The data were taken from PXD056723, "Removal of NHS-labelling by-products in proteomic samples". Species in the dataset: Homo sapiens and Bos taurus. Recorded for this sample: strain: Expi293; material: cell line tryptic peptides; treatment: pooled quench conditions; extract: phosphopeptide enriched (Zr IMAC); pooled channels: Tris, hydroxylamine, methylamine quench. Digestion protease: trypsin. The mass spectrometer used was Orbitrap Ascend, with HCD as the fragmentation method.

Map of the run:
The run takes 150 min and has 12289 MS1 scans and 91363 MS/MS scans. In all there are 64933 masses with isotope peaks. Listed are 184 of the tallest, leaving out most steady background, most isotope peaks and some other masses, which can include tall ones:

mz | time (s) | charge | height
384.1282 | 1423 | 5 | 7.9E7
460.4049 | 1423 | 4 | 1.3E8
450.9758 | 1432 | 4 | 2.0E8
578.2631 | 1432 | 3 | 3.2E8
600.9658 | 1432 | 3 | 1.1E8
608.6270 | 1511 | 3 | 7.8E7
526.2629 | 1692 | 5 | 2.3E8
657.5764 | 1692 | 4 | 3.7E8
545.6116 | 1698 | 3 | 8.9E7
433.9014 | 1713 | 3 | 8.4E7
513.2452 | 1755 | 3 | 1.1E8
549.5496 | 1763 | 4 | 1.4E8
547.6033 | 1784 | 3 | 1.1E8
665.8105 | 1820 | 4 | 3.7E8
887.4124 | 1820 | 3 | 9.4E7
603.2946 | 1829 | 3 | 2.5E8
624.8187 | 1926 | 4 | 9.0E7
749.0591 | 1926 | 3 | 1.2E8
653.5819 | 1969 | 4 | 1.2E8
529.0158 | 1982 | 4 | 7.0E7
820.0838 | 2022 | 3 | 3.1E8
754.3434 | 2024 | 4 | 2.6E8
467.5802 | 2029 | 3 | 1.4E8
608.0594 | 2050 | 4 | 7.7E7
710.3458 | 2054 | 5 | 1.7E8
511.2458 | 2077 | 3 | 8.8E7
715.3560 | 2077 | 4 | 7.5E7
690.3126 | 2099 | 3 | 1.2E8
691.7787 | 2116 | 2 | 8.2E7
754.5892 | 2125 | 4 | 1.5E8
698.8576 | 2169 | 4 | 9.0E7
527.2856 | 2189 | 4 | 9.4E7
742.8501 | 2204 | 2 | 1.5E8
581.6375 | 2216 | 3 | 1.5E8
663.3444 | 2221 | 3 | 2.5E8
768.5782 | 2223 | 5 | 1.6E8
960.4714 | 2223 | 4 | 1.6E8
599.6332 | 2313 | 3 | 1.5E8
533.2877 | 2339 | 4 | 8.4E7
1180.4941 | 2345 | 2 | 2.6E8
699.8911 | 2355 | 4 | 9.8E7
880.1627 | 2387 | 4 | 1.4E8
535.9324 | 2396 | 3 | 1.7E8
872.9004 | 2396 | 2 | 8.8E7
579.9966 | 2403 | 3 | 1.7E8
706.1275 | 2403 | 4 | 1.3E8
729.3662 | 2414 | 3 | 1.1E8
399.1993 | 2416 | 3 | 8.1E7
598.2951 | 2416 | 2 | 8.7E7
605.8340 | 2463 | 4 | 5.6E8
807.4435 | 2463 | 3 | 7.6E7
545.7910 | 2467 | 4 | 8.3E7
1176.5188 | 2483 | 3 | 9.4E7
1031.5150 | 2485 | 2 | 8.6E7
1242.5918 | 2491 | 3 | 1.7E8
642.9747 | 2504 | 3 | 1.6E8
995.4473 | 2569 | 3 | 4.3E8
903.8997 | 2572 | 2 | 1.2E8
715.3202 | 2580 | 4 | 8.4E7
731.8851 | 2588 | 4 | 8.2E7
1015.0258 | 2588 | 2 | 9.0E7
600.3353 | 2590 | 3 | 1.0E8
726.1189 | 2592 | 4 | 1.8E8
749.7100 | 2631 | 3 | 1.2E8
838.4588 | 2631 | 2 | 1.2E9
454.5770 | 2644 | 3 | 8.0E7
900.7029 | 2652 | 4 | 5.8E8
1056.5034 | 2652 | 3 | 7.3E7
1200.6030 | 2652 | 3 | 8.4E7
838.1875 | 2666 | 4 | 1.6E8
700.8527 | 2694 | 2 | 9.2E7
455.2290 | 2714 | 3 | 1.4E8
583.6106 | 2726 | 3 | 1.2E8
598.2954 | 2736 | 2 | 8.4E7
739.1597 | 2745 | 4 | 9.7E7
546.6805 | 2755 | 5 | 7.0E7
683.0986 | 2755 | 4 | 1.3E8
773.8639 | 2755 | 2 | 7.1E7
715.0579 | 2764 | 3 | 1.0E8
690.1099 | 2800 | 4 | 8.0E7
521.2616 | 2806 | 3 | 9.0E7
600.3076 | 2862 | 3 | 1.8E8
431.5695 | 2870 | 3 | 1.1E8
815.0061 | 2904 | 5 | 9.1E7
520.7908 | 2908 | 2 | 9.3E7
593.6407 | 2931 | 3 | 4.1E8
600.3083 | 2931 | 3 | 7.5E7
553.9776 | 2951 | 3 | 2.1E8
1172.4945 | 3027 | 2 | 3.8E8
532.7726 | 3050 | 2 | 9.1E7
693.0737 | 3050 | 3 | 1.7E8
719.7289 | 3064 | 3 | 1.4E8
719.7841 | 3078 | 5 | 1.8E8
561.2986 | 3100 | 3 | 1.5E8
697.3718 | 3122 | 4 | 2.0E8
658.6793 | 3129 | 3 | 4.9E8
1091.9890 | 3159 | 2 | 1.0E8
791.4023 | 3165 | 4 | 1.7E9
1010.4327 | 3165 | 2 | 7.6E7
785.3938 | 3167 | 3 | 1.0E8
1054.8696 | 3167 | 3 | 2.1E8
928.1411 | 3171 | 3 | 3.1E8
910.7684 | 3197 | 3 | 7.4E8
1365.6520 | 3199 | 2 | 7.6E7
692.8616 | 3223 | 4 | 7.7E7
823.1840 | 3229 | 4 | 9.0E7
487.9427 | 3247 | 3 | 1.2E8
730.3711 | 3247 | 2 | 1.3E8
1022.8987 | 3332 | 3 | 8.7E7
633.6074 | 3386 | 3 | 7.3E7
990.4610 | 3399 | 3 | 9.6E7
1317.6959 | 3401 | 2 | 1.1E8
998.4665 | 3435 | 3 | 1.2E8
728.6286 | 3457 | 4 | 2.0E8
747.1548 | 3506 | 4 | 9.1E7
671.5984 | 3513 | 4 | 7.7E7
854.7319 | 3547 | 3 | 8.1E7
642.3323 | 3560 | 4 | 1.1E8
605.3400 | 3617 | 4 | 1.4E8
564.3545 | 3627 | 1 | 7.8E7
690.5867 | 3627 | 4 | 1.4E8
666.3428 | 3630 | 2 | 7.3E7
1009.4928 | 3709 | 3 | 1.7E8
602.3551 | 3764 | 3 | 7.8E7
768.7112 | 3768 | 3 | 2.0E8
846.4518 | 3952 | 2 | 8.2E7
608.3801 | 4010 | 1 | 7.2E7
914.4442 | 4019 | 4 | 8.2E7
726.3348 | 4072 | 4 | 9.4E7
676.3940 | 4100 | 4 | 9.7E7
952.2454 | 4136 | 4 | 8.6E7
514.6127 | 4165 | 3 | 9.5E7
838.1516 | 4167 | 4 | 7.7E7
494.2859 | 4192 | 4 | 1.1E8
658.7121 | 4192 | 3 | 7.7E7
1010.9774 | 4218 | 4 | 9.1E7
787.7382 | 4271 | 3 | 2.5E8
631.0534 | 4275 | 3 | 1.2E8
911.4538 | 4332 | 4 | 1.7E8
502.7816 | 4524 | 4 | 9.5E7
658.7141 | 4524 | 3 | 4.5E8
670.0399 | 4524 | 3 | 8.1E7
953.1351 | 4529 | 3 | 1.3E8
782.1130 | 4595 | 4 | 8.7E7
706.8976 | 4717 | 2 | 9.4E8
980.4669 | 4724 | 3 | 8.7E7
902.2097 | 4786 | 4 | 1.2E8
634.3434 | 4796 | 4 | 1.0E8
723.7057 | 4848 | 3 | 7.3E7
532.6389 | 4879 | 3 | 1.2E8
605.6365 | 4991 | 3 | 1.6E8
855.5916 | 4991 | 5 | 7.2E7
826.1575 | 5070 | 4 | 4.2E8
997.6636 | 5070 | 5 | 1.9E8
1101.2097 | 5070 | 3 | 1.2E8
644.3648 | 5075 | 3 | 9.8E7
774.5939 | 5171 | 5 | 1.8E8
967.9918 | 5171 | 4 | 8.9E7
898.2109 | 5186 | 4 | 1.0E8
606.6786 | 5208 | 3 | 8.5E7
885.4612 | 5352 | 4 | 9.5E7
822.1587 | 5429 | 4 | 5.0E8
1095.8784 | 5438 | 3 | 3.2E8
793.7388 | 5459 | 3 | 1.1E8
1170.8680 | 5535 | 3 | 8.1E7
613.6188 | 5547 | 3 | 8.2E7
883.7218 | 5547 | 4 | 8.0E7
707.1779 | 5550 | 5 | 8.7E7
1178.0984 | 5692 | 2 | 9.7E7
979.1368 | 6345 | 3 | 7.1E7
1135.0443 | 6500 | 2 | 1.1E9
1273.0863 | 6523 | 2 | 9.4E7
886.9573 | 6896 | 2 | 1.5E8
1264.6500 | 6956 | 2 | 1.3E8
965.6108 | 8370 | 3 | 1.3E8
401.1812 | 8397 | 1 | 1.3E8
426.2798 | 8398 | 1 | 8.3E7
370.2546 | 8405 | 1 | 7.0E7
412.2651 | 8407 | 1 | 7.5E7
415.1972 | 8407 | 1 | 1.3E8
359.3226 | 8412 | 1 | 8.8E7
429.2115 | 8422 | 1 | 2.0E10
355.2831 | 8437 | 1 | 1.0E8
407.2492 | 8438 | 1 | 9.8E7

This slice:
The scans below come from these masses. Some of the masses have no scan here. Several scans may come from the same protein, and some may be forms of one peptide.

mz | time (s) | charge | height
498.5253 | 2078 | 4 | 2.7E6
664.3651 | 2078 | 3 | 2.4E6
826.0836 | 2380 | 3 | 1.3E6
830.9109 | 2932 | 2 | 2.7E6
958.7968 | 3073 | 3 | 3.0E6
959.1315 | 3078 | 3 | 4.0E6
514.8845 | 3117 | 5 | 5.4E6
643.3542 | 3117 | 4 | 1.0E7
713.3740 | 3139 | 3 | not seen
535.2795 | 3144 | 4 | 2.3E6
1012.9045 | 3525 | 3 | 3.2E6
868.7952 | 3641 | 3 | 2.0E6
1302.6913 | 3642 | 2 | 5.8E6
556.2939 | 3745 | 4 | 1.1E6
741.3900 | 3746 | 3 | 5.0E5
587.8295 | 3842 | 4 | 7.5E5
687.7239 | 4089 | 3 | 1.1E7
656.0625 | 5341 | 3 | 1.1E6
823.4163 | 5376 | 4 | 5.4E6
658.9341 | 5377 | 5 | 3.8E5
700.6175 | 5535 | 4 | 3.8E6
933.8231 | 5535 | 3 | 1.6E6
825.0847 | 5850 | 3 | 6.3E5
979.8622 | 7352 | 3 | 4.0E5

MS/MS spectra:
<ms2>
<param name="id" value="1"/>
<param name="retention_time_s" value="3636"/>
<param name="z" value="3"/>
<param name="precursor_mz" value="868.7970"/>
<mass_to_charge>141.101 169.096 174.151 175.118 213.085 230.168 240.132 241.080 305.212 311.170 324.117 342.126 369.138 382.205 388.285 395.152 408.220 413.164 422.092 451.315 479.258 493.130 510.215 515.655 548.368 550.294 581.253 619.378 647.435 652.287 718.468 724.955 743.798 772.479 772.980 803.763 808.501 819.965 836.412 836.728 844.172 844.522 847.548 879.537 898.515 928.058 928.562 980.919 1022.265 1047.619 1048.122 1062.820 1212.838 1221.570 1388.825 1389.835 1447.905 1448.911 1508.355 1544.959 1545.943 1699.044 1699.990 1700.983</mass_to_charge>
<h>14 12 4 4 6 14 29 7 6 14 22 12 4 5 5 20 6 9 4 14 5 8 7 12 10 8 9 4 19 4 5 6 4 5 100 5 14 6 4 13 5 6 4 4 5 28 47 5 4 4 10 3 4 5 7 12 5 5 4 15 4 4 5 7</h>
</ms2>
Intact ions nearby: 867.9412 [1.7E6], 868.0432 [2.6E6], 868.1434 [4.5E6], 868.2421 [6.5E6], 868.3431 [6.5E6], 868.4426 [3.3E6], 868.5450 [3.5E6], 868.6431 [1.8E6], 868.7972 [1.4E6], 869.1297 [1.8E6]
Best hit: [+42.0106]-S[+79.9663]ETAPAAPAAAPPAEK[+304.2071]APVK[+304.2071]
How sure: 95%
Source protein: Histone H1.2 (H1-2, P16403)
Explained peaks: 451.315: y1, 647.435: y3, 718.468: y4, 1447.905: y8, 1544.959: y9, 772.980: y9^2, 808.501: y10^2, 879.537: y12^2, 928.058: y13^2, 1047.619: y16^2, 241.080: b2-98, 342.126: b3-98, 422.092: b3-18, 413.164: b4-98, 493.130: b4-18, 510.215: b5-98, 581.253: b6-98, 652.287: b7-98, 141.101: internal-AP-28, 169.096: internal-AP, 240.132: internal-APA, 311.170: internal-APAA, 408.220: internal-PAAPA, 479.258: internal-PAAPAA, 305.212: tag ion, 928.562: y13^2 isotope, 1048.122: y16^2 isotope, 1448.911: y8 isotope

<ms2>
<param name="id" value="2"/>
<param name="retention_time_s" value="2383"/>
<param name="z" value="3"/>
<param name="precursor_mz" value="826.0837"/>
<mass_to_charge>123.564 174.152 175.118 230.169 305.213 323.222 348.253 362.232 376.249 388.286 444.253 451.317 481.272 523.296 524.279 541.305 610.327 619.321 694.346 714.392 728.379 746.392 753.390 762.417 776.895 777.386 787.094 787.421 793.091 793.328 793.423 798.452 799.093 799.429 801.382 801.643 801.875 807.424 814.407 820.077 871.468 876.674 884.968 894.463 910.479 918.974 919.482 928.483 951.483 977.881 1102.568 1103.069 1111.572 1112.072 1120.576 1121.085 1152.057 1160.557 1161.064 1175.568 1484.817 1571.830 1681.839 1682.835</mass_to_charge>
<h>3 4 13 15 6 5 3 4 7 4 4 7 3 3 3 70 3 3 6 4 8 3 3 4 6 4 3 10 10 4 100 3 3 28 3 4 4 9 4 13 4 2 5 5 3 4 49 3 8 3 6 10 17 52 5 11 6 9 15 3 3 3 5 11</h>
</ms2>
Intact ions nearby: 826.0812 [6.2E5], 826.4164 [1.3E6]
Best hit: [+304.2071]-AC[+57.0215]TGLSGPGSGSK[+304.2071]S[+79.9663]PPATR
How sure: 98%
Source protein: Protein capicua homolog (CIC, Q96RK0)
Explained peaks: 175.118: y1, 444.253: y4, 541.305: y5, 376.249: b1, 694.346: b4, 807.424: b5, 894.463: b6, 951.483: b7, 884.968: b13^2, 523.296: y5-18, 524.279: y5-17, 610.327: y6-98, 714.392: y12-98^2, 1571.830: y14-98, 871.468: y16-98^2, 919.482: b14-98^2, 1102.568: b18-98^2, 348.253: a1, 793.423: parent-98^3, 820.077: parent-18^3, 305.213: tag ion, 1103.069: b18-98^2 isotope

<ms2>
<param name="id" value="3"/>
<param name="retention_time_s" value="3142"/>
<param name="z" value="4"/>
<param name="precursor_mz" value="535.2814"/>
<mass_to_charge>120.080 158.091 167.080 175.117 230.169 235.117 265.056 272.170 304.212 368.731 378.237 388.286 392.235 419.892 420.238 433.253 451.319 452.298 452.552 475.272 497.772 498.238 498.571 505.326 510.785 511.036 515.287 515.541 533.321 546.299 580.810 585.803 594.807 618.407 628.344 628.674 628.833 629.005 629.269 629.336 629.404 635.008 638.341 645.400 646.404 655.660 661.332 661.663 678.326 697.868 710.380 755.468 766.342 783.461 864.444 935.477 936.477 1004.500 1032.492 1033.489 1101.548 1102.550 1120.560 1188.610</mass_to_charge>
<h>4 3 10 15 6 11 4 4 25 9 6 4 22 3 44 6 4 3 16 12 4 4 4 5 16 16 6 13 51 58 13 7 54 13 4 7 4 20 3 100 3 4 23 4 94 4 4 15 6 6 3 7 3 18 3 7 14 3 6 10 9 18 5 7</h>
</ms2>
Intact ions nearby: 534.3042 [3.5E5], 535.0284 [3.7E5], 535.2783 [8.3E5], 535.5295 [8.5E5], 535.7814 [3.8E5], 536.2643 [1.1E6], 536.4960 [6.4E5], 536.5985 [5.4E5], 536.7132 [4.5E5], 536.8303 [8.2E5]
Best hit: [+304.2071]-DLLHPS[+79.9663]PEEEK[+304.2071]R
How sure: 99%
Source protein: Small ribosomal subunit protein eS27 (RPS27, P42677)
Explained peaks: 175.117: y1, 304.212: y2^2, 368.731: y3^2, 433.253: y4^2, 497.772: y5^2, 546.299: y6^2, 678.326: y8^2, 452.552: y8^3, 498.238: y9^3, 420.238: b1, 533.321: b2, 646.404: b3, 783.461: b4, 392.235: b4^2, 766.342: b10^2, 158.091: y1-17, 580.810: y7-98^2, 629.336: y8-98^2, 697.868: y9-98^2, 475.272: b6-98^2, 505.326: a2, 618.407: a3, 755.468: a4, 510.785: parent-98^4, 235.117: internal-HP, 265.056: internal-PS[+79.9663], 498.571: y9^3 isotope, 511.036: parent-98^4 isotope

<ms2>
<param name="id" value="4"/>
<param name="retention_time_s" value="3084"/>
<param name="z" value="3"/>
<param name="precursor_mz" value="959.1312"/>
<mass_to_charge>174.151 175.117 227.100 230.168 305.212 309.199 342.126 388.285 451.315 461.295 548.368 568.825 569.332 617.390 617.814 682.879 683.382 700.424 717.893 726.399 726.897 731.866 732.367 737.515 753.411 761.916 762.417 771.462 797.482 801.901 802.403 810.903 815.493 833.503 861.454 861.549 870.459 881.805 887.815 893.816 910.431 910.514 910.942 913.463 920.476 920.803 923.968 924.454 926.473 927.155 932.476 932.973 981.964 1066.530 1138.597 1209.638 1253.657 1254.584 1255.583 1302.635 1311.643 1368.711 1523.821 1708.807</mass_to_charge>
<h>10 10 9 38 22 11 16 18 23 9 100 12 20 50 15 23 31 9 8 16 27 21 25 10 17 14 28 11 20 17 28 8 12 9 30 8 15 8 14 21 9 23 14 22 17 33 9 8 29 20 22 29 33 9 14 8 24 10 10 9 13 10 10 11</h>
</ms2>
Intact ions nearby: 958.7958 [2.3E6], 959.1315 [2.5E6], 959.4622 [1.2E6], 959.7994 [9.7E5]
Best hit: [+304.2071]-K[+304.2071]NS[+79.9663]TDLDSAPEDPTS[+79.9663]PK[+304.2071] via the M+1 peak
How sure: 55%
Alternatives: [+304.2071]-K[+304.2071]NST[+79.9663]DLDSAPEDPTS[+79.9663]PK[+304.2071] via the M+1 peak (40%)
Source protein: Protein capicua homolog (CIC, Q96RK0)
Explained peaks, taking the likeliest candidate: 451.315: y1, 548.368: y2, 913.463: y5, 1254.584: y8, 737.515: b1, 617.814: b5^2, 731.866: b7^2, 810.903: b9^2, 617.390: y3-98, 309.199: y3-98^2, 815.493: y5-98, 568.825: b5-98^2, 682.879: b7-98^2, 726.399: b8-98^2, 761.916: b9-98^2, 801.901: b9-18^2, 932.476: b12-98^2, 342.126: internal-PED, 305.212: tag ion, 569.332: b5-98^2 isotope, 683.382: b7-98^2 isotope, 726.897: b8-98^2 isotope, 732.367: b7^2 isotope, 762.417: b9-98^2 isotope, 802.403: b9-18^2 isotope, 932.973: b12-98^2 isotope, 1255.583: y8 isotope

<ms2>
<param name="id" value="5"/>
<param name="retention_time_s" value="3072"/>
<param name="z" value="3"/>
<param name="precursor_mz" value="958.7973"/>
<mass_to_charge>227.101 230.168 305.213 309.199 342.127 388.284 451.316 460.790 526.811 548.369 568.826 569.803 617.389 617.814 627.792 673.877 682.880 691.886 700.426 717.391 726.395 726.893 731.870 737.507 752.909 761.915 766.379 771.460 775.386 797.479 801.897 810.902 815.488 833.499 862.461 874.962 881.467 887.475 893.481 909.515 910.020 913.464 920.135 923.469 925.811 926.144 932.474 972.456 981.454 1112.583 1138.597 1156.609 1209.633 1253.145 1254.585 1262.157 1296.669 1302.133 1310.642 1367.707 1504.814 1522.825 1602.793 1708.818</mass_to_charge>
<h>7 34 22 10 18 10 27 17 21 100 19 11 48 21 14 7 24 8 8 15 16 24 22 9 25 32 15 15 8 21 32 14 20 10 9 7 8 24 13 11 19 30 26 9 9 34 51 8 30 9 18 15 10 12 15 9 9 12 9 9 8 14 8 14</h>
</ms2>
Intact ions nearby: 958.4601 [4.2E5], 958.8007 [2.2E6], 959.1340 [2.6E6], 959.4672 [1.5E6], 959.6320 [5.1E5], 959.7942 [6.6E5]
Best hit: [+304.2071]-K[+304.2071]NS[+79.9663]TDLDSAPEDPTS[+79.9663]PK[+304.2071]
How sure: 95%
Source protein: Protein capicua homolog (CIC, Q96RK0)
Explained peaks: 451.316: y1, 548.369: y2, 913.464: y5, 1254.585: y8, 627.792: y8^2, 737.507: b1, 617.814: b5^2, 731.870: b7^2, 775.386: b8^2, 810.902: b9^2, 981.454: b12^2, 617.389: y3-98, 309.199: y3-98^2, 815.488: y5-98, 1156.609: y8-98, 460.790: b3-98^2, 568.826: b5-98^2, 682.880: b7-98^2, 726.395: b8-98^2, 766.379: b8-18^2, 1522.825: b9-98, 1602.793: b9-18, 761.915: b9-98^2, 801.897: b9-18^2, 874.962: b11-98^2, 932.474: b12-98^2, 972.456: b12-18^2, 926.144: parent-98^3, 227.101: internal-PE, 342.127: internal-PED, 305.213: tag ion, 726.893: b8-98^2 isotope

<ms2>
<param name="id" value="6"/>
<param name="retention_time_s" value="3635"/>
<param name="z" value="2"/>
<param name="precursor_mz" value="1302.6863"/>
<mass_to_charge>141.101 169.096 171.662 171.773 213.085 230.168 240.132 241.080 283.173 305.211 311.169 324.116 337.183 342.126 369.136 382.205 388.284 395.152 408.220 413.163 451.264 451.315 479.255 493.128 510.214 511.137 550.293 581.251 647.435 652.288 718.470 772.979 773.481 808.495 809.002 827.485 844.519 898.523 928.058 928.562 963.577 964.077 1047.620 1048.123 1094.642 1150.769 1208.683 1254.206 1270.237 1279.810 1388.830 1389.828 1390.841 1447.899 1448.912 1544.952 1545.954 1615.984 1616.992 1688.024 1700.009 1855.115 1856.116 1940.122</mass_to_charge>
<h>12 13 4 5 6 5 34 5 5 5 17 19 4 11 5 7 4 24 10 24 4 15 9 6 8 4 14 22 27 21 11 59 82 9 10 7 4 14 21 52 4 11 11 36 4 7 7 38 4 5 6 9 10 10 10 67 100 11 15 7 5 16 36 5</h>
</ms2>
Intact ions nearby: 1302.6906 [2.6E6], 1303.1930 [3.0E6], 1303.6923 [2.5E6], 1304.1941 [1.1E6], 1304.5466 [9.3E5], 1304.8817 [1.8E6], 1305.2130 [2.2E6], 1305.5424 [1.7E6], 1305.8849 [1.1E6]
Same neutral mass as scan 1, at another charge and at about the same time. Recurring here: that scan's y1, y3, y4, y8, y9, y10^2, y13^2 and y16^2.
Best hit: [+42.0106]-S[+79.9663]ETAPAAPAAAPPAEK[+304.2071]APVK[+304.2071]
How sure: 85%
Alternatives: [+42.0106]-SET[+79.9663]APAAPAAAPPAEK[+304.2071]APVK[+304.2071] (15%)
Source protein: Histone H1.2 (H1-2, P16403)
Explained peaks, taking the likeliest candidate: 451.315: y1, 647.435: y3, 718.470: y4, 1150.769: y5, 1279.810: y6, 1447.899: y8, 1544.952: y9, 1615.984: y10, 808.495: y10^2, 1855.115: y13, 928.058: y13^2, 963.577: y14^2, 1047.620: y16^2, 511.137: b4, 241.080: b2-98, 342.126: b3-98, 413.163: b4-98, 493.128: b4-18, 510.214: b5-98, 581.251: b6-98, 652.288: b7-98, 240.132: internal-APA, 311.169: internal-APAA, 337.183: internal-PAAP, 408.220: internal-PAAPA, 479.255: internal-PAAPAA, 827.485: internal-PPAEK[+304.2071], 898.523: internal-PPAEK[+304.2071]A, 305.211: tag ion, 809.002: y10^2 isotope, 1448.912: y8 isotope, 1545.954: y9 isotope, 1616.992: y10 isotope, 1856.116: y13 isotope

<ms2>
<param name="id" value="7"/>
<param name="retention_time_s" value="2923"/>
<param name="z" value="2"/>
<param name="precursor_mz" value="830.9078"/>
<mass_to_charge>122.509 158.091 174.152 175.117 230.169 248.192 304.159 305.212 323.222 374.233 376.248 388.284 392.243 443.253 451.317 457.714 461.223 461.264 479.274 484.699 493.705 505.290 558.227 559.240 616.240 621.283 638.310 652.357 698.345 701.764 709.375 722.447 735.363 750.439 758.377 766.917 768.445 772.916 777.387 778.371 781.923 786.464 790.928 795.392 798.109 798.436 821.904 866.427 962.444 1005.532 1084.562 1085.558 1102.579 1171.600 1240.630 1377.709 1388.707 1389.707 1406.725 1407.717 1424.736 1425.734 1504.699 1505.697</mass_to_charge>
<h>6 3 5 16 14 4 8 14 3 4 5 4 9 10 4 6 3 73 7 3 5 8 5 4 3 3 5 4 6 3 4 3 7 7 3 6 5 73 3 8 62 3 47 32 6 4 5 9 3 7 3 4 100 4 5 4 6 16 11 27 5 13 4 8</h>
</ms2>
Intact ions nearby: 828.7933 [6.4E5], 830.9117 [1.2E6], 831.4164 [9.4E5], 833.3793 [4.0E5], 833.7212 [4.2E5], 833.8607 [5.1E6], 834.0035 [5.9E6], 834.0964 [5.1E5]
Best hit: [+304.2071]-SS[+79.9663]PPLPPPAEER
How sure: 99%
Source protein: Protein capicua homolog (CIC, Q96RK0)
Explained peaks: 175.117: y1, 304.159: y2, 698.345: y6, 795.392: y7, 1005.532: y9, 1102.579: y10, 392.243: b1, 559.240: b2, 866.427: b5, 158.091: y1-17, 777.387: y7-18, 778.371: y7-17, 1084.562: y10-18, 1085.558: y10-17, 1171.600: y11-98, 461.264: b2-98, 768.445: b5-98, 781.923: parent-98^2, 821.904: parent-18^2, 621.283: internal-PPPAEE, 305.212: tag ion

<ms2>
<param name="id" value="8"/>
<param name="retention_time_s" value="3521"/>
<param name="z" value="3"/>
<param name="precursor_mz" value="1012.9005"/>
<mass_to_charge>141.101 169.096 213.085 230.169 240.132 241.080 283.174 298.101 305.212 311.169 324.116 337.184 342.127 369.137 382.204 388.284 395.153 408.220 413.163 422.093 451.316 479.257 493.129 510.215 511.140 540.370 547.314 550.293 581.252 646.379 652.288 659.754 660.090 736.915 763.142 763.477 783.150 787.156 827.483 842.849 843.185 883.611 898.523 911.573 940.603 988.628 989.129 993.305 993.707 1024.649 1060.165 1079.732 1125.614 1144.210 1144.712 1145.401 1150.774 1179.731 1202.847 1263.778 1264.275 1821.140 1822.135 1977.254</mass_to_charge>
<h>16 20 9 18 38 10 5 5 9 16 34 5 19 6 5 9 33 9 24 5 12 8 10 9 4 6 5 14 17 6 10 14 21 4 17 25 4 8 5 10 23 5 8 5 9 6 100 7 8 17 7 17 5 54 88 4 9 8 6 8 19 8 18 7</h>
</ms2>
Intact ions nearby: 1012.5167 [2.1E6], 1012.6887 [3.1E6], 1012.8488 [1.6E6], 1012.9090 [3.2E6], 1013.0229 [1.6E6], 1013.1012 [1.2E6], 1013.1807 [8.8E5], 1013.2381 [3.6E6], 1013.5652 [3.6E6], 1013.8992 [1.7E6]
Relative to scan 1, this peptide measures about 432.31 Da heavier. The peaks in common include scan 1's y1. Moved by the same mass, divided by the ion's charge: that scan's y3 to 1079.732 (y4 here), y4 to 1150.774 (y5 here), y9 to 1977.254 (y10 here), y9^2 to 989.129 (y10^2 here), y10^2 to 1024.649 (y11^2 here).
Best hit: [+42.0106]-S[+79.9663]ETAPAAPAAAPPAEK[+304.2071]APVK[+304.2071]K[+304.2071]
How sure: 95%
Source protein: Histone H1.2 (H1-2, P16403)
Explained peaks: 451.316: y1, 883.611: y2, 1079.732: y4, 540.370: y4^2, 1150.774: y5, 940.603: y9^2, 1977.254: y10, 989.129: y10^2, 1024.649: y11^2, 1060.165: y12^2, 1144.210: y14^2, 1179.731: y15^2, 1263.778: y17^2, 511.140: b4, 241.080: b2-98, 342.127: b3-98, 422.093: b3-18, 413.163: b4-98, 493.129: b4-18, 510.215: b5-98, 581.252: b6-98, 652.288: b7-98, 240.132: internal-APA, 311.169: internal-APAA, 337.184: internal-PAAP, 408.220: internal-PAAPA, 479.257: internal-PAAPAA, 827.483: internal-PPAEK[+304.2071], 898.523: internal-PPAEK[+304.2071]A, 305.212: tag ion, 1144.712: y14^2 isotope, 1264.275: y17^2 isotope

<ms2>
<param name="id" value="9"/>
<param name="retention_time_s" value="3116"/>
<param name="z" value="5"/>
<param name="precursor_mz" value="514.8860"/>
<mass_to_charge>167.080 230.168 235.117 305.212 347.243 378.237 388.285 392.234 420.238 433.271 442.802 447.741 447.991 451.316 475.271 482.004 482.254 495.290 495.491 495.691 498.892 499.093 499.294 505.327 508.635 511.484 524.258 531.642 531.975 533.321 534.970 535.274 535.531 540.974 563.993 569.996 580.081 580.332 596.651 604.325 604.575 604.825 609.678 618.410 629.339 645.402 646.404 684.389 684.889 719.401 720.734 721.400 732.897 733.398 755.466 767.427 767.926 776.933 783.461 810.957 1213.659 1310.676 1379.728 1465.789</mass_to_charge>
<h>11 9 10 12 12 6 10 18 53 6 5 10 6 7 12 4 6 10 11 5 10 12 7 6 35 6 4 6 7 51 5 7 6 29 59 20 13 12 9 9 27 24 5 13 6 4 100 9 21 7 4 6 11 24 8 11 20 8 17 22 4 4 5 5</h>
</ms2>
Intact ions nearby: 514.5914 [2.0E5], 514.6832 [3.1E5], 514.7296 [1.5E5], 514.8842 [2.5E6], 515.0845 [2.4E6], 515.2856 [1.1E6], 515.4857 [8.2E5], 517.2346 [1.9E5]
Relative to scan 3, the neutral mass is about 432.30 Da heavier. Recurring here: scan 3's b1, b2, b3, b4 and b4^2. Shifted by that mass, divided by the ion's charge: scan 3's y8^3 to 596.651 (y9^3 here).
Best hit: [+304.2071]-DLLHPS[+79.9663]PEEEK[+304.2071]RK[+304.2071]
How sure: 99%
Source protein: Small ribosomal subunit protein eS27 (RPS27, P42677)
Explained peaks: 451.316: y1, 347.243: y3^3, 433.271: y5^3, 508.635: y7^3, 596.651: y9^3, 420.238: b1, 533.321: b2, 646.404: b3, 783.461: b4, 392.234: b4^2, 524.258: b6^2, 475.271: b6-98^2, 505.327: a2, 618.410: a3, 755.466: a4, 495.290: parent-98^5, 511.484: parent-17^5, 305.212: tag ion, 495.491: parent-98^5 isotope, 495.691: parent-98^5 2nd isotope

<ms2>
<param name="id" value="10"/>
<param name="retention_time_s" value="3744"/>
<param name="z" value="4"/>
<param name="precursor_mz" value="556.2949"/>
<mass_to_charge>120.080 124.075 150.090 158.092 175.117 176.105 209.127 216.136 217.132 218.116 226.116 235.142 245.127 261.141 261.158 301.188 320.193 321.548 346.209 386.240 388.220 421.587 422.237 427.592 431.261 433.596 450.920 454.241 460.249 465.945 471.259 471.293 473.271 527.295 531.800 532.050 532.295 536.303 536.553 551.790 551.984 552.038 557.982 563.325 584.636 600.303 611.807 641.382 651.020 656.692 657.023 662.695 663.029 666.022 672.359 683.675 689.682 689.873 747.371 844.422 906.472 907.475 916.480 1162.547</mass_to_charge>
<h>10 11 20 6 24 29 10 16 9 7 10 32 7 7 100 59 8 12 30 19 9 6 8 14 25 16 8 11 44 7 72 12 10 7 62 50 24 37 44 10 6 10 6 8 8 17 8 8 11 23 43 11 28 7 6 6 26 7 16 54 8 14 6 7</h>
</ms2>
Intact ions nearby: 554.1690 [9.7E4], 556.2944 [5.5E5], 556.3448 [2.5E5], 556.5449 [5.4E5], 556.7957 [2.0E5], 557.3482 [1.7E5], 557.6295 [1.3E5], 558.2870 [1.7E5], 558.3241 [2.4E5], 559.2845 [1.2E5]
Best hit: [+304.2071]-K[+304.2071]RS[+79.9663]FGNPFEPQAR
How sure: 99%
Source protein: Calcium/calmodulin-dependent protein kinase kinase 1 (CAMKK1, Q8N5S9)
Explained peaks: 175.117: y1, 471.259: y4, 600.303: y5, 747.371: y6, 844.422: y7, 1162.547: y10, 422.237: b5^3, 689.873: b6^2, 460.249: b6^3, 584.636: b9^3, 158.092: y1-17, 454.241: y4-17, 531.800: parent-98^4, 551.790: parent-18^4, 552.038: parent-17^4, 120.080: Imm-F, 532.050: parent-98^4 isotope

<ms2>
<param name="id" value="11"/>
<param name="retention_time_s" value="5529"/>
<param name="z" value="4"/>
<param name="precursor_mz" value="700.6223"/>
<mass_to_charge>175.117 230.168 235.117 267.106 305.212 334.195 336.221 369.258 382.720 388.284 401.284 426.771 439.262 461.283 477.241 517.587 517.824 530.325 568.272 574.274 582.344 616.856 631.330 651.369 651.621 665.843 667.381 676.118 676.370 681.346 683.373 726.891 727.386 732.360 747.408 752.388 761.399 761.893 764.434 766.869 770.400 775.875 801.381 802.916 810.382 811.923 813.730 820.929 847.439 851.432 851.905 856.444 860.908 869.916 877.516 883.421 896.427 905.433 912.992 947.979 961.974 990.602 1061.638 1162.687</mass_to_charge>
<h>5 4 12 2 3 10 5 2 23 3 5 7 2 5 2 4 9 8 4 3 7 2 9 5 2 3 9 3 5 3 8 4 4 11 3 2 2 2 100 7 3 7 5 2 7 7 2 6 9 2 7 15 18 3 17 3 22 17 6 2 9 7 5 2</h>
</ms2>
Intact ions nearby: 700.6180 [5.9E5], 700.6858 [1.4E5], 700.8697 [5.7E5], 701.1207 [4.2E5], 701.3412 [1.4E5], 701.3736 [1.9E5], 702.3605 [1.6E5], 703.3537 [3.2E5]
Best hit: [+304.2071]-K[+304.2071]DS[+79.9663]LESDSSTAIIPHELIR
How sure: 99%
Source protein: Suppressor of fused homolog (SUFU, Q9UMX1)
Explained peaks: 175.117: y1, 401.284: y3, 530.325: y4, 667.381: y5, 334.195: y5^2, 764.434: y6, 382.720: y6^2, 877.516: y7, 439.262: y7^2, 990.602: y8, 1061.638: y9, 1162.687: y10, 369.258: b1^2, 426.771: b2^2, 631.330: b5^2, 732.360: b7^2, 775.875: b8^2, 869.916: b10^2, 905.433: b11^2, 961.974: b12^2, 747.408: y6-17, 761.399: y14-17^2, 461.283: b3-98^2, 517.824: b4-98^2, 582.344: b5-98^2, 665.843: b6-18^2, 683.373: b7-98^2, 726.891: b8-98^2, 766.869: b8-18^2, 770.400: b9-98^2, 810.382: b9-18^2, 820.929: b10-98^2, 860.908: b10-18^2, 856.444: b11-98^2, 896.427: b11-18^2, 912.992: b12-98^2, 676.118: parent-98^4, 235.117: internal-PH, 267.106: internal-HE, 477.241: internal-IPHE, 305.212: tag ion, 676.370: parent-98^4 isotope, 727.386: b8-98^2 isotope

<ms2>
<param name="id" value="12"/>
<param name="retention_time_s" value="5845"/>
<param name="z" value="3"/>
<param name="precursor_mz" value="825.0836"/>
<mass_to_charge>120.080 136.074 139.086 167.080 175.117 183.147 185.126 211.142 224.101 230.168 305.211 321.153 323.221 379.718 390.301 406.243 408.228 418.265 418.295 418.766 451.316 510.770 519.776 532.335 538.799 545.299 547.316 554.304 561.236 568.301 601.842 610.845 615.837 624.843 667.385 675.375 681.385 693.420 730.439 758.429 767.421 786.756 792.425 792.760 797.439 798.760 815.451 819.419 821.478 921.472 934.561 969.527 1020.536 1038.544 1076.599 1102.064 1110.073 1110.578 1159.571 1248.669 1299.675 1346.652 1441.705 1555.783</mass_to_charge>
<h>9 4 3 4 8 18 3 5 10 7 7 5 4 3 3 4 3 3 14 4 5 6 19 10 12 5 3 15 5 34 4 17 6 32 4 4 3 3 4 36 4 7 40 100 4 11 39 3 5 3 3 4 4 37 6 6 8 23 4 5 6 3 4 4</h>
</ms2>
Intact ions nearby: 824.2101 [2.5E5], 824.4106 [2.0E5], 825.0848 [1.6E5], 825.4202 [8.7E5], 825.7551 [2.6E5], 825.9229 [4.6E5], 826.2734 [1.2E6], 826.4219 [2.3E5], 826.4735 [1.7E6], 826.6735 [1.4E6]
Best hit: [+304.2071]-LFQQIYSDGS[+79.9663]DEVK[+304.2071]R
How sure: 99%
Source protein: Protein SGT1 homolog (SUGT1, Q9Y2Z0)
Explained peaks: 175.117: y1, 418.265: y4^2, 418.295: b1, 693.420: b3, 821.478: b4, 934.561: b5, 1299.675: b8, 1076.599: y7-98, 538.799: y7-98^2, 1441.705: y10-98, 390.301: a1, 792.425: parent-98^3, 120.080: Imm-F, 136.074: Imm-Y, 305.211: tag ion, 792.760: parent-98^3 isotope

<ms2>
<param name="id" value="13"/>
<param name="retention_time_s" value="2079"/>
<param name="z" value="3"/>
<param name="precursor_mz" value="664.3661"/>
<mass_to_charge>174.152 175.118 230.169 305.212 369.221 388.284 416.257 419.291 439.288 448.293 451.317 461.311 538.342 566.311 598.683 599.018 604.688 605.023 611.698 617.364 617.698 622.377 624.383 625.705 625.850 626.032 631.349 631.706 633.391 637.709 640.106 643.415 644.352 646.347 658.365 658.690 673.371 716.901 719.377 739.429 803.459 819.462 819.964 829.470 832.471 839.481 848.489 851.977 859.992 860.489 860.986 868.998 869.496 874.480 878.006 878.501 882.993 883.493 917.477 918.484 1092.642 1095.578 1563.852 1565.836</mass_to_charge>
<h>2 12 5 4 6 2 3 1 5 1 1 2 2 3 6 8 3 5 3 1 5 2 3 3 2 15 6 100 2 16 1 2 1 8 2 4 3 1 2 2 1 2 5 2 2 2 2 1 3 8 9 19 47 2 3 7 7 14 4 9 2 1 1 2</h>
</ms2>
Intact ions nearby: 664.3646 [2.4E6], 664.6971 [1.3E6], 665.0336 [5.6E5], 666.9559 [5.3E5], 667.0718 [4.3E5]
Best hit: [+304.2071]-RLS[+79.9663]GK[+304.2071]DTEQIR
How sure: 99%
Source protein: Suppressor of fused homolog (SUFU, Q9UMX1)
Explained peaks: 175.118: y1, 416.257: y3, 646.347: y5, 625.850: y8^2, 461.311: b1, 673.371: b6^2, 716.901: y10-98^2, 643.415: b3-98, 624.383: b6-98^2, 739.429: b8-98^2, 803.459: b9-98^2, 859.992: b10-98^2, 631.706: parent-98^3, 658.365: parent-18^3, 658.690: parent-17^3, 305.212: tag ion

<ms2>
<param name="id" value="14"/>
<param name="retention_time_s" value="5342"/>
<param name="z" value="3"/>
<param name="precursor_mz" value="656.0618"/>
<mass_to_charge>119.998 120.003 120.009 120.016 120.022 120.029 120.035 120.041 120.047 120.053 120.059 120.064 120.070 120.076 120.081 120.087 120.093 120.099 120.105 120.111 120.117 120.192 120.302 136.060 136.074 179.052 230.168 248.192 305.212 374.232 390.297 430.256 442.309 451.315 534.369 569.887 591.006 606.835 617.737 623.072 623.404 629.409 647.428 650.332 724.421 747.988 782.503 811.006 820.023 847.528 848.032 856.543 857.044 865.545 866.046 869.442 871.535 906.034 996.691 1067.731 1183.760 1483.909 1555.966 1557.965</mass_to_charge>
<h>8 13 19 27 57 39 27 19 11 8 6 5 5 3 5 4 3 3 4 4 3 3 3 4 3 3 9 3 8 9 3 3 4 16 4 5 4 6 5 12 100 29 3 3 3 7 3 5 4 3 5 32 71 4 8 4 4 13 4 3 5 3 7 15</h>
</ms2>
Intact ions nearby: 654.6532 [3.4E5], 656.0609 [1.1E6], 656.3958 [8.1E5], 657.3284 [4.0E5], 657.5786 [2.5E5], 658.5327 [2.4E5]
Best hit: [+304.2071]-S[+79.9663]GVSLAALK[+304.2071]K[+304.2071]
How sure: 60%
Alternatives: [+304.2071]-SGVS[+79.9663]LAALK[+304.2071]K[+304.2071] (35%)
Source protein: Histone H1.2 (H1-2, P16403) (or a close relative)
Explained peaks, taking the likeliest candidate: 451.315: y1, 442.309: y2^2, 996.691: y3, 1067.731: y4, 534.369: y4^2, 569.887: y5^2, 747.988: y9^2, 623.404: parent-98^3, 305.212: tag ion

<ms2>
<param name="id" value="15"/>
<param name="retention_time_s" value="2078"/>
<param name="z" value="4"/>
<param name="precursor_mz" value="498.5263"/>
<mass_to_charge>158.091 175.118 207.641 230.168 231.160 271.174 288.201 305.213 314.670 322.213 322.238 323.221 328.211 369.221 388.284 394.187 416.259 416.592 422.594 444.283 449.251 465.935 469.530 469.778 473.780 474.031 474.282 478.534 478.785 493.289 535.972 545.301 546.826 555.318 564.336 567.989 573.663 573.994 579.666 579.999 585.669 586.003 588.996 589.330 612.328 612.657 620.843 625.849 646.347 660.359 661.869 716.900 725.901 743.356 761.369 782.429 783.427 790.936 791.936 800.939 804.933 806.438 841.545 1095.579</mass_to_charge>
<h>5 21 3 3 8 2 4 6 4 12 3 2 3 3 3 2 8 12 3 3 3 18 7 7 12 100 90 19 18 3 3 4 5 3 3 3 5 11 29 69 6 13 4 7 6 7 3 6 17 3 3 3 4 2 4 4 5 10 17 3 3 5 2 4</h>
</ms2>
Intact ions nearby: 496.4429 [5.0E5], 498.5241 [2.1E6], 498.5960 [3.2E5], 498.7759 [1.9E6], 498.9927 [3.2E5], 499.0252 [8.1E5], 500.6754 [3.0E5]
The same neutral mass as scan 13, in a different charge state and at about the same time. Shared peaks include that scan's y1, y3, y5 and y8^2.
Best hit: [+304.2071]-RLS[+79.9663]GK[+304.2071]DTEQIR
How sure: 99%
Source protein: Suppressor of fused homolog (SUFU, Q9UMX1)
Explained peaks: 175.118: y1, 288.201: y2, 416.259: y3, 545.301: y4, 646.347: y5, 761.369: y6, 625.849: y8^2, 231.160: b1^2, 449.251: b6^3, 158.091: y1-17, 271.174: y2-17, 314.670: y5-18^2, 743.356: y6-18, 660.359: y9-98^2, 716.900: y10-98^2, 322.213: b3-98^2, 474.031: parent-98^4, 305.213: tag ion, 474.282: parent-98^4 isotope

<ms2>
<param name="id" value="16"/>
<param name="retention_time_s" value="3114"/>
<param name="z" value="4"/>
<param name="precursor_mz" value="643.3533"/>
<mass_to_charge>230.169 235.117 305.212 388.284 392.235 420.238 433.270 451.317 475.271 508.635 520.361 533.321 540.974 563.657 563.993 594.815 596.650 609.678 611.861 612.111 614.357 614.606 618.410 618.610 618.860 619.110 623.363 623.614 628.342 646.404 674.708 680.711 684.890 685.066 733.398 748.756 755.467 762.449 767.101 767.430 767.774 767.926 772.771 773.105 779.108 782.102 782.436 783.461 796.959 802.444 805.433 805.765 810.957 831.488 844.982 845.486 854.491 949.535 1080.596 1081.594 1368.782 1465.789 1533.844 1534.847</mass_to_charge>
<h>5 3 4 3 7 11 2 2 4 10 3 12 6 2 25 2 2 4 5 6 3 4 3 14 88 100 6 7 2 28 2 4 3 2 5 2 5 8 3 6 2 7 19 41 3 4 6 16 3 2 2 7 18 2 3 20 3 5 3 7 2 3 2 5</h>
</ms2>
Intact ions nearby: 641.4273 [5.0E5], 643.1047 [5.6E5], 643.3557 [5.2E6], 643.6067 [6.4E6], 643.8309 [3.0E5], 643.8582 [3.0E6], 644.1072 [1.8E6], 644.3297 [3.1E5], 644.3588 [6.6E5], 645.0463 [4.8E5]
Same neutral mass as scan 9, at another charge and at about the same time. Shared peaks include scan 9's b2, b3, b4, b4^2, y1, y5^3, y7^3 and y9^3.
Best hit: [+304.2071]-DLLHPS[+79.9663]PEEEK[+304.2071]RK[+304.2071]
How sure: 99%
Source protein: Small ribosomal subunit protein eS27 (RPS27, P42677)
Explained peaks: 451.317: y1, 520.361: y3^2, 433.270: y5^3, 762.449: y7^2, 508.635: y7^3, 596.650: y9^3, 420.238: b1, 533.321: b2, 646.404: b3, 783.461: b4, 392.235: b4^2, 796.959: y8-98^2, 845.486: y9-98^2, 949.535: b6-98, 475.271: b6-98^2, 618.410: a3, 755.467: a4, 618.860: parent-98^4, 305.212: tag ion, 619.110: parent-98^4 isotope

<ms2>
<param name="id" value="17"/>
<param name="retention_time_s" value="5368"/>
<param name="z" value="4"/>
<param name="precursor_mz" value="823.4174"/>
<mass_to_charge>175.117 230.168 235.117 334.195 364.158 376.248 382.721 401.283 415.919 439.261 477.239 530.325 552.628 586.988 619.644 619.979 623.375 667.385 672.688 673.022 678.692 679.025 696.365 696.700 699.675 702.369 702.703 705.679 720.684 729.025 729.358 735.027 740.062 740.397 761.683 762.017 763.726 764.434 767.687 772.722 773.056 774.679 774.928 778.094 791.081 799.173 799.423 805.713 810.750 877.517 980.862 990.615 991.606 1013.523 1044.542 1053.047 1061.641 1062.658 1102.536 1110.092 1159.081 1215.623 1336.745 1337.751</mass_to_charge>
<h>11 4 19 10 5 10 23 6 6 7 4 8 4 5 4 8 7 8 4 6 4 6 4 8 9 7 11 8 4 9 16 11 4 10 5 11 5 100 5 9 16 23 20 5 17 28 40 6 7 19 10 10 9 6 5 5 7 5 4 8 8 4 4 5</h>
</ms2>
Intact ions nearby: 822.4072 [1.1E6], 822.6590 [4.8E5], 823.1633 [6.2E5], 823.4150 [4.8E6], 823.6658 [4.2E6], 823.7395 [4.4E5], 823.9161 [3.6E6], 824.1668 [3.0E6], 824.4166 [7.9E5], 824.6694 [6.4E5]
Best hit: [+304.2071]-APS[+79.9663]RK[+304.2071]DS[+79.9663]LESDSSTAIIPHELIR
How sure: 50%
Alternatives: [+304.2071]-APS[+79.9663]RK[+304.2071]DSLES[+79.9663]DSSTAIIPHELIR (40%)
Source protein: Suppressor of fused homolog (SUFU, Q9UMX1)
Explained peaks, taking the likeliest candidate: 175.117: y1, 401.283: y3, 530.325: y4, 667.385: y5, 334.195: y5^2, 764.434: y6, 382.721: y6^2, 877.517: y7, 439.261: y7^2, 1061.641: y9, 1336.745: y12, 376.248: b1, 767.687: b15^3, 623.375: b6-98^2, 364.158: internal-PHE, 477.239: internal-IPHE, 1337.751: y12 isotope

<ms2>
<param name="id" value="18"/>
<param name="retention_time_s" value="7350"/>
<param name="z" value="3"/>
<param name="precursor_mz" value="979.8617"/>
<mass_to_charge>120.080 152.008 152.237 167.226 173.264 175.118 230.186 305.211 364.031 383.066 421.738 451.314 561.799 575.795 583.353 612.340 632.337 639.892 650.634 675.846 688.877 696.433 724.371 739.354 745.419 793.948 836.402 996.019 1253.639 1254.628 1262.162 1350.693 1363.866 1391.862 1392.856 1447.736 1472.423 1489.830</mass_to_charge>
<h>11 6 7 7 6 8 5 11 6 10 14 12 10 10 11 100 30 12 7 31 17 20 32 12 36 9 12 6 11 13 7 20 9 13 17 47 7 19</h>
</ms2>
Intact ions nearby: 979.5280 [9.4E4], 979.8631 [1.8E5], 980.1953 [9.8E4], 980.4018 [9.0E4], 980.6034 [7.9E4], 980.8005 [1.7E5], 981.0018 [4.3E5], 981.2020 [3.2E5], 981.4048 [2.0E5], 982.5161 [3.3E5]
Best hit: [+304.2071]-SRQPS[+79.9663]PLLLLPPPAGLTSDPGPSVR via the M+1 peak
How sure: 75%
Alternatives: [+304.2071]-S[+79.9663]RQPSPLLLLPPPAGLTSDPGPSVR via the M+1 peak (15%)
Source protein: Protein capicua homolog (CIC, Q96RK0)
Explained peaks, taking the likeliest candidate: 175.118: y1, 612.340: y6, 1253.639: y13, 1350.693: y14, 675.846: y14^2, 1447.736: y15, 724.371: y15^2, 575.795: b7^2, 632.337: b8^2, 688.877: b9^2, 1489.830: b10, 745.419: b10^2, 793.948: b11^2, 421.738: b5-98^2, 583.353: b8-98^2, 639.892: b9-98^2, 1391.862: b10-98, 696.433: b10-98^2, 305.211: tag ion, 1392.856: b10-98 isotope

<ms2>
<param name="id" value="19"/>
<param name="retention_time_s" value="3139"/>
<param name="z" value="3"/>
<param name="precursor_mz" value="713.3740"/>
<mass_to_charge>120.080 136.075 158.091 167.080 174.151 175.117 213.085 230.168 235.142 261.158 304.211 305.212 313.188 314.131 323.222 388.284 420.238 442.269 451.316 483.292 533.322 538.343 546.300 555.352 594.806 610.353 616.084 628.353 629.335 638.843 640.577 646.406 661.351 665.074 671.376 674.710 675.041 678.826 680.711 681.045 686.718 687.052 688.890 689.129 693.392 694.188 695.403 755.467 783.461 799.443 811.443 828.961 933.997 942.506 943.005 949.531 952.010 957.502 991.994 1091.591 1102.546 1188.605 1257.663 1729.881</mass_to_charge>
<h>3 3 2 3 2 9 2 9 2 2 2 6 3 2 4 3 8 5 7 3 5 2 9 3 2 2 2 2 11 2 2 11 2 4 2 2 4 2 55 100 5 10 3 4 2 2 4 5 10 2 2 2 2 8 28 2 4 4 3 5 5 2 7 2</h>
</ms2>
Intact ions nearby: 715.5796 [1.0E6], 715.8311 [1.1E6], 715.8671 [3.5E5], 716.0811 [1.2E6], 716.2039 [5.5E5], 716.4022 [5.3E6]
The same neutral mass as scan 3, at another charge and at about the same time. Recurring here: that scan's b1, b2, b3, b4, y1, y2^2 and y6^2.
Best hit: [+304.2071]-DLLHPS[+79.9663]PEEEK[+304.2071]R
How sure: 99%
Source protein: Small ribosomal subunit protein eS27 (RPS27, P42677)
Explained peaks: 175.117: y1, 304.211: y2^2, 1091.591: y6, 546.300: y6^2, 420.238: b1, 533.322: b2, 646.406: b3, 783.461: b4, 158.091: y1-17, 1257.663: y8-98, 629.335: y8-98^2, 949.531: b6-98, 755.467: a4, 680.711: parent-98^3, 305.212: tag ion, 681.045: parent-98^3 isotope

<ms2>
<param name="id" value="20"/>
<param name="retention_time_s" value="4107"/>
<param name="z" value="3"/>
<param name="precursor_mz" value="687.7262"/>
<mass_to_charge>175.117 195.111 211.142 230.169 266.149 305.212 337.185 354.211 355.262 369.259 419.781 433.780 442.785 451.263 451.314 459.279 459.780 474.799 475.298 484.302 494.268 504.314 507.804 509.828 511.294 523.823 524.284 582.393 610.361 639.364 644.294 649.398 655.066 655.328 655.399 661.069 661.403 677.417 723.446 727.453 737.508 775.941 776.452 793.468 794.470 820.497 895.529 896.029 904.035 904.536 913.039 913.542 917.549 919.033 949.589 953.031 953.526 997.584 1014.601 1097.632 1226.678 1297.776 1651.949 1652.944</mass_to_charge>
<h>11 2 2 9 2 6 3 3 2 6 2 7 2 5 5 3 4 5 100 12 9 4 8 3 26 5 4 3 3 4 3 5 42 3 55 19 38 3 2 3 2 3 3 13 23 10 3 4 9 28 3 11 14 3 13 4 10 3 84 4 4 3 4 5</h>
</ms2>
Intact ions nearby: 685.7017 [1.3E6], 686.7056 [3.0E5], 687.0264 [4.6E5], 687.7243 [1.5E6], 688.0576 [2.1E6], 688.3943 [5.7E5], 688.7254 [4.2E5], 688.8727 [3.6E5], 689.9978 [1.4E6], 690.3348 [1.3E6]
Best hit: [+304.2071]-K[+304.2071]ET[+79.9663]PPPLVPPAAR
How sure: 99%
Source protein: Methylosome protein WDR77 (WDR77, Q9BQA1)
Explained peaks: 175.117: y1, 511.294: y5, 610.361: y6, 723.446: y7, 820.497: y8, 917.549: y9, 459.279: y9^2, 1014.601: y10, 507.804: y10^2, 737.508: b1, 369.259: b1^2, 433.780: b2^2, 524.284: b3^2, 775.941: b8^2, 494.268: y5-17, 1097.632: y11-98, 1226.678: y12-98, 949.589: b3-98, 475.298: b3-98^2, 523.823: b4-98^2, 677.417: b7-98^2, 655.066: parent-98^3, 195.111: internal-PP, 211.142: internal-PL, 266.149: internal-PPA, 337.185: internal-PPAA, 504.314: internal-PPPLV, 305.212: tag ion, 459.780: y9^2 isotope, 655.399: parent-98^3 isotope

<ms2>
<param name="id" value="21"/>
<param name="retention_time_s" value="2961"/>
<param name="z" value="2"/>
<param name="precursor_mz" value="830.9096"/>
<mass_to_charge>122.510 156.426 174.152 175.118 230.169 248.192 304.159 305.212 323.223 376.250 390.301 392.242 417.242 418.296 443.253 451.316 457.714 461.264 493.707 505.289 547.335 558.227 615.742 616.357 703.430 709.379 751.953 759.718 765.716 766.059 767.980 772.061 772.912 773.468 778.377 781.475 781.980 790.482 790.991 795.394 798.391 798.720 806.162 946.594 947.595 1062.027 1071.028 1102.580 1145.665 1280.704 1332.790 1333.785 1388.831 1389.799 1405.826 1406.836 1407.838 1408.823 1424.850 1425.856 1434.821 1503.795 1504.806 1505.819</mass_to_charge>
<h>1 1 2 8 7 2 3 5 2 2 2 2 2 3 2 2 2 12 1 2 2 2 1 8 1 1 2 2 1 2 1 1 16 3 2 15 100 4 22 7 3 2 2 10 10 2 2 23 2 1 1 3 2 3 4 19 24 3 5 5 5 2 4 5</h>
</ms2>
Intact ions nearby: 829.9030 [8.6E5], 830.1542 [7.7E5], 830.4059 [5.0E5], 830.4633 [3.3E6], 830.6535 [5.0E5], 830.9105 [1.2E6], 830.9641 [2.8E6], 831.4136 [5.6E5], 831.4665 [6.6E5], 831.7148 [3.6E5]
Same precursor as scan 7. The peaks in common include scan 7's b1, y1, y2, y7 and y10.
Best hit: [+304.2071]-SS[+79.9663]PPLPPPAEER
How sure: 90%
Source protein: Protein capicua homolog (CIC, Q96RK0)
Explained peaks: 175.118: y1, 304.159: y2, 795.394: y7, 1102.580: y10, 392.242: b1, 461.264: b2-98, 305.212: tag ion

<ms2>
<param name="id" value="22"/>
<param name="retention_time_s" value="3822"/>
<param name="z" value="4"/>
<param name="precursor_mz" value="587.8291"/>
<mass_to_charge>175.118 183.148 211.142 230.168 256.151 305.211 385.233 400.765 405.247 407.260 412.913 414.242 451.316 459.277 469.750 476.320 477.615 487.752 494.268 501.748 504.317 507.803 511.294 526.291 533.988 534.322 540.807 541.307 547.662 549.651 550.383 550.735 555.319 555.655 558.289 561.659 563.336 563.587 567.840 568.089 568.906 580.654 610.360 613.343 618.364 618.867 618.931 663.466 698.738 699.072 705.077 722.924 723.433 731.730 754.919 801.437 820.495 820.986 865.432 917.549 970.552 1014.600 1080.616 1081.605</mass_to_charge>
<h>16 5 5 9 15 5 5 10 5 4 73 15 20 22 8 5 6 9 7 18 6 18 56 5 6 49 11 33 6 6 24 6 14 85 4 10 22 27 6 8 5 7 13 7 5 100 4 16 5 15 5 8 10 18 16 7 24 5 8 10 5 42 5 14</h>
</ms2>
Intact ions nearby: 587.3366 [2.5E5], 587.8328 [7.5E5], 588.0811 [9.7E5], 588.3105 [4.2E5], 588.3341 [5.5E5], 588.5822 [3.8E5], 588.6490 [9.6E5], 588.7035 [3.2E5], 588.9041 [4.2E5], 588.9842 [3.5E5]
Compared with scan 20, this peptide measures about 287.13 Da heavier. Shared peaks include scan 20's y1, y5, y6, y8, y9, y9^2, y10 and y10^2.
Best hit: [+304.2071]-MRK[+304.2071]ET[+79.9663]PPPLVPPAAR
How sure: 99%
Source protein: Methylosome protein WDR77 (WDR77, Q9BQA1)
Explained peaks: 175.118: y1, 414.242: y4, 511.294: y5, 256.151: y5^2, 610.360: y6, 820.495: y8, 917.549: y9, 459.277: y9^2, 1014.600: y10, 507.803: y10^2, 385.233: b4^3, 613.343: b10^3, 494.268: y5-17, 504.317: b3-17^2, 618.867: b5-98^2, 820.986: b9-98^2, 563.336: parent-98^4, 405.247: internal-PPPL, 407.260: internal-PPLV, 305.211: tag ion, 563.587: parent-98^4 isotope

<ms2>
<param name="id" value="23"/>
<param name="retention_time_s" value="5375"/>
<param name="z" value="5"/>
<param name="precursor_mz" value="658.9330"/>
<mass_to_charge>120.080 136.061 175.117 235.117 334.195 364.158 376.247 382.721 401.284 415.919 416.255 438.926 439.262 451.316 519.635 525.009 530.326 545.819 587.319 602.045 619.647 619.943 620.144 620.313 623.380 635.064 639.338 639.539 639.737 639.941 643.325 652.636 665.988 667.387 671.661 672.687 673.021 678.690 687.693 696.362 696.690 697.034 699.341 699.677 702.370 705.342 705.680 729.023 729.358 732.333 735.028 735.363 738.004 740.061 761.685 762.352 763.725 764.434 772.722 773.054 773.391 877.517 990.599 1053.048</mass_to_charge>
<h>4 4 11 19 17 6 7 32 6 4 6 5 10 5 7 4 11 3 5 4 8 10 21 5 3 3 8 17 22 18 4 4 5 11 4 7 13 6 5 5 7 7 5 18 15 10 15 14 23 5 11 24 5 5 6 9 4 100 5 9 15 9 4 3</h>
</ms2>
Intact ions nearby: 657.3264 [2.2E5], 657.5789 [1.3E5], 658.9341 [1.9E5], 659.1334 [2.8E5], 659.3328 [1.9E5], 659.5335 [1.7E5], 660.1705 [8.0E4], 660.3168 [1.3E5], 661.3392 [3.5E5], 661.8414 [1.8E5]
Best hit: [+304.2071]-APS[+79.9663]RK[+304.2071]DS[+79.9663]LESDSSTAIIPHELIR
How sure: 20%
Alternatives: [+304.2071]-APS[+79.9663]RK[+304.2071]DSLES[+79.9663]DSSTAIIPHELIR (15%); [+304.2071]-APS[+79.9663]RK[+304.2071]DSLESDS[+79.9663]STAIIPHELIR (10%); [+304.2071]-APS[+79.9663]RK[+304.2071]DSLESDSS[+79.9663]TAIIPHELIR (10%)
Source protein: Suppressor of fused homolog (SUFU, Q9UMX1), if the peptide is right
Explained peaks, taking the likeliest candidate: 175.117: y1, 401.284: y3, 530.326: y4, 667.387: y5, 334.195: y5^2, 764.434: y6, 382.721: y6^2, 877.517: y7, 439.262: y7^2, 990.599: y8, 376.247: b1, 623.380: b6-98^2, 639.338: parent-98^5, 364.158: internal-PHE, 639.539: parent-98^5 isotope, 639.737: parent-98^5 2nd isotope, 639.941: parent-98^5 3rd isotope

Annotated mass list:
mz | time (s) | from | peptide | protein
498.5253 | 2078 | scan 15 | [+304.2071]-RLS[+79.9663]GK[+304.2071]DTEQIR | SUFU
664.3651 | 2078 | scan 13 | [+304.2071]-RLS[+79.9663]GK[+304.2071]DTEQIR | SUFU
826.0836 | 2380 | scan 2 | [+304.2071]-AC[+57.0215]TGLSGPGSGSK[+304.2071]S[+79.9663]PPATR | CIC
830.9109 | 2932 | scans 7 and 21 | [+304.2071]-SS[+79.9663]PPLPPPAEER | CIC
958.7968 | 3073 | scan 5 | [+304.2071]-K[+304.2071]NS[+79.9663]TDLDSAPEDPTS[+79.9663]PK[+304.2071] | CIC
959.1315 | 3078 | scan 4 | [+304.2071]-K[+304.2071]NS[+79.9663]TDLDSAPEDPTS[+79.9663]PK[+304.2071] via the M+1 peak (site uncertain) | CIC
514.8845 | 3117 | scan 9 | [+304.2071]-DLLHPS[+79.9663]PEEEK[+304.2071]RK[+304.2071] | RPS27
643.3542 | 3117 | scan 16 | [+304.2071]-DLLHPS[+79.9663]PEEEK[+304.2071]RK[+304.2071] | RPS27
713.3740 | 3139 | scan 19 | [+304.2071]-DLLHPS[+79.9663]PEEEK[+304.2071]R | RPS27
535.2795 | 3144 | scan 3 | [+304.2071]-DLLHPS[+79.9663]PEEEK[+304.2071]R | RPS27
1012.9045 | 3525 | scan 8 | [+42.0106]-S[+79.9663]ETAPAAPAAAPPAEK[+304.2071]APVK[+304.2071]K[+304.2071] | H1-2
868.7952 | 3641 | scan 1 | [+42.0106]-S[+79.9663]ETAPAAPAAAPPAEK[+304.2071]APVK[+304.2071] | H1-2
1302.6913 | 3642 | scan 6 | [+42.0106]-S[+79.9663]ETAPAAPAAAPPAEK[+304.2071]APVK[+304.2071] (site uncertain) | H1-2
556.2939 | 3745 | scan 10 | [+304.2071]-K[+304.2071]RS[+79.9663]FGNPFEPQAR | CAMKK1
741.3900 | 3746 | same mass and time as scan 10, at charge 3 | [+304.2071]-K[+304.2071]RS[+79.9663]FGNPFEPQAR | CAMKK1
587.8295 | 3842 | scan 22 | [+304.2071]-MRK[+304.2071]ET[+79.9663]PPPLVPPAAR | WDR77
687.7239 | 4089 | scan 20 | [+304.2071]-K[+304.2071]ET[+79.9663]PPPLVPPAAR | WDR77
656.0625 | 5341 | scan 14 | [+304.2071]-S[+79.9663]GVSLAALK[+304.2071]K[+304.2071] (site uncertain) | H1-2 (or a close relative)
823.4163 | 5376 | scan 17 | [+304.2071]-APS[+79.9663]RK[+304.2071]DS[+79.9663]LESDSSTAIIPHELIR (site uncertain) | SUFU
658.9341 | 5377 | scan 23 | [+304.2071]-APS[+79.9663]RK[+304.2071]DS[+79.9663]LESDSSTAIIPHELIR (only a guess) | SUFU, if the peptide is right
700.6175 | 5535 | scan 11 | [+304.2071]-K[+304.2071]DS[+79.9663]LESDSSTAIIPHELIR | SUFU
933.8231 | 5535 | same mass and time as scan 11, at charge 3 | [+304.2071]-K[+304.2071]DS[+79.9663]LESDSSTAIIPHELIR | SUFU
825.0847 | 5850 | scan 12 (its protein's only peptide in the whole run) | [+304.2071]-LFQQIYSDGS[+79.9663]DEVK[+304.2071]R | SUGT1 (rests on one peptide)
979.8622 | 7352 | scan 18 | [+304.2071]-SRQPS[+79.9663]PLLLLPPPAGLTSDPGPSVR via the M+1 peak (site uncertain) | CIC

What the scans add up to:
- Scans 1, 6, 8 and 14: 3 peptides of Histone H1.2 (H1-2, P16403). These scans cover residues 2-22 and 55-64 of its 213 residues. 1 of the peptides could also come from a close relative.
- Scans 2, 4, 5, 7, 18 and 21: 4 peptides of Protein capicua homolog (CIC, Q96RK0). These scans cover residues 7-25, 776-800, 2154-2165 and 2304-2320 of its 2517 residues.
- Scans 3, 9, 16 and 19: 2 peptides of Small ribosomal subunit protein eS27 (RPS27, P42677). These scans cover residues 6-18 of its 84 residues.
- Scans 11, 13, 15 and 17: 3 peptides of Suppressor of fused homolog (SUFU, Q9UMX1). These scans cover residues 299-309 and 340-362 of its 484 residues. Scan 23 may belong here too.
- Scans 20 and 22: 2 peptides of Methylosome protein WDR77 (WDR77, Q9BQA1). These scans cover residues 1-15 of its 342 residues.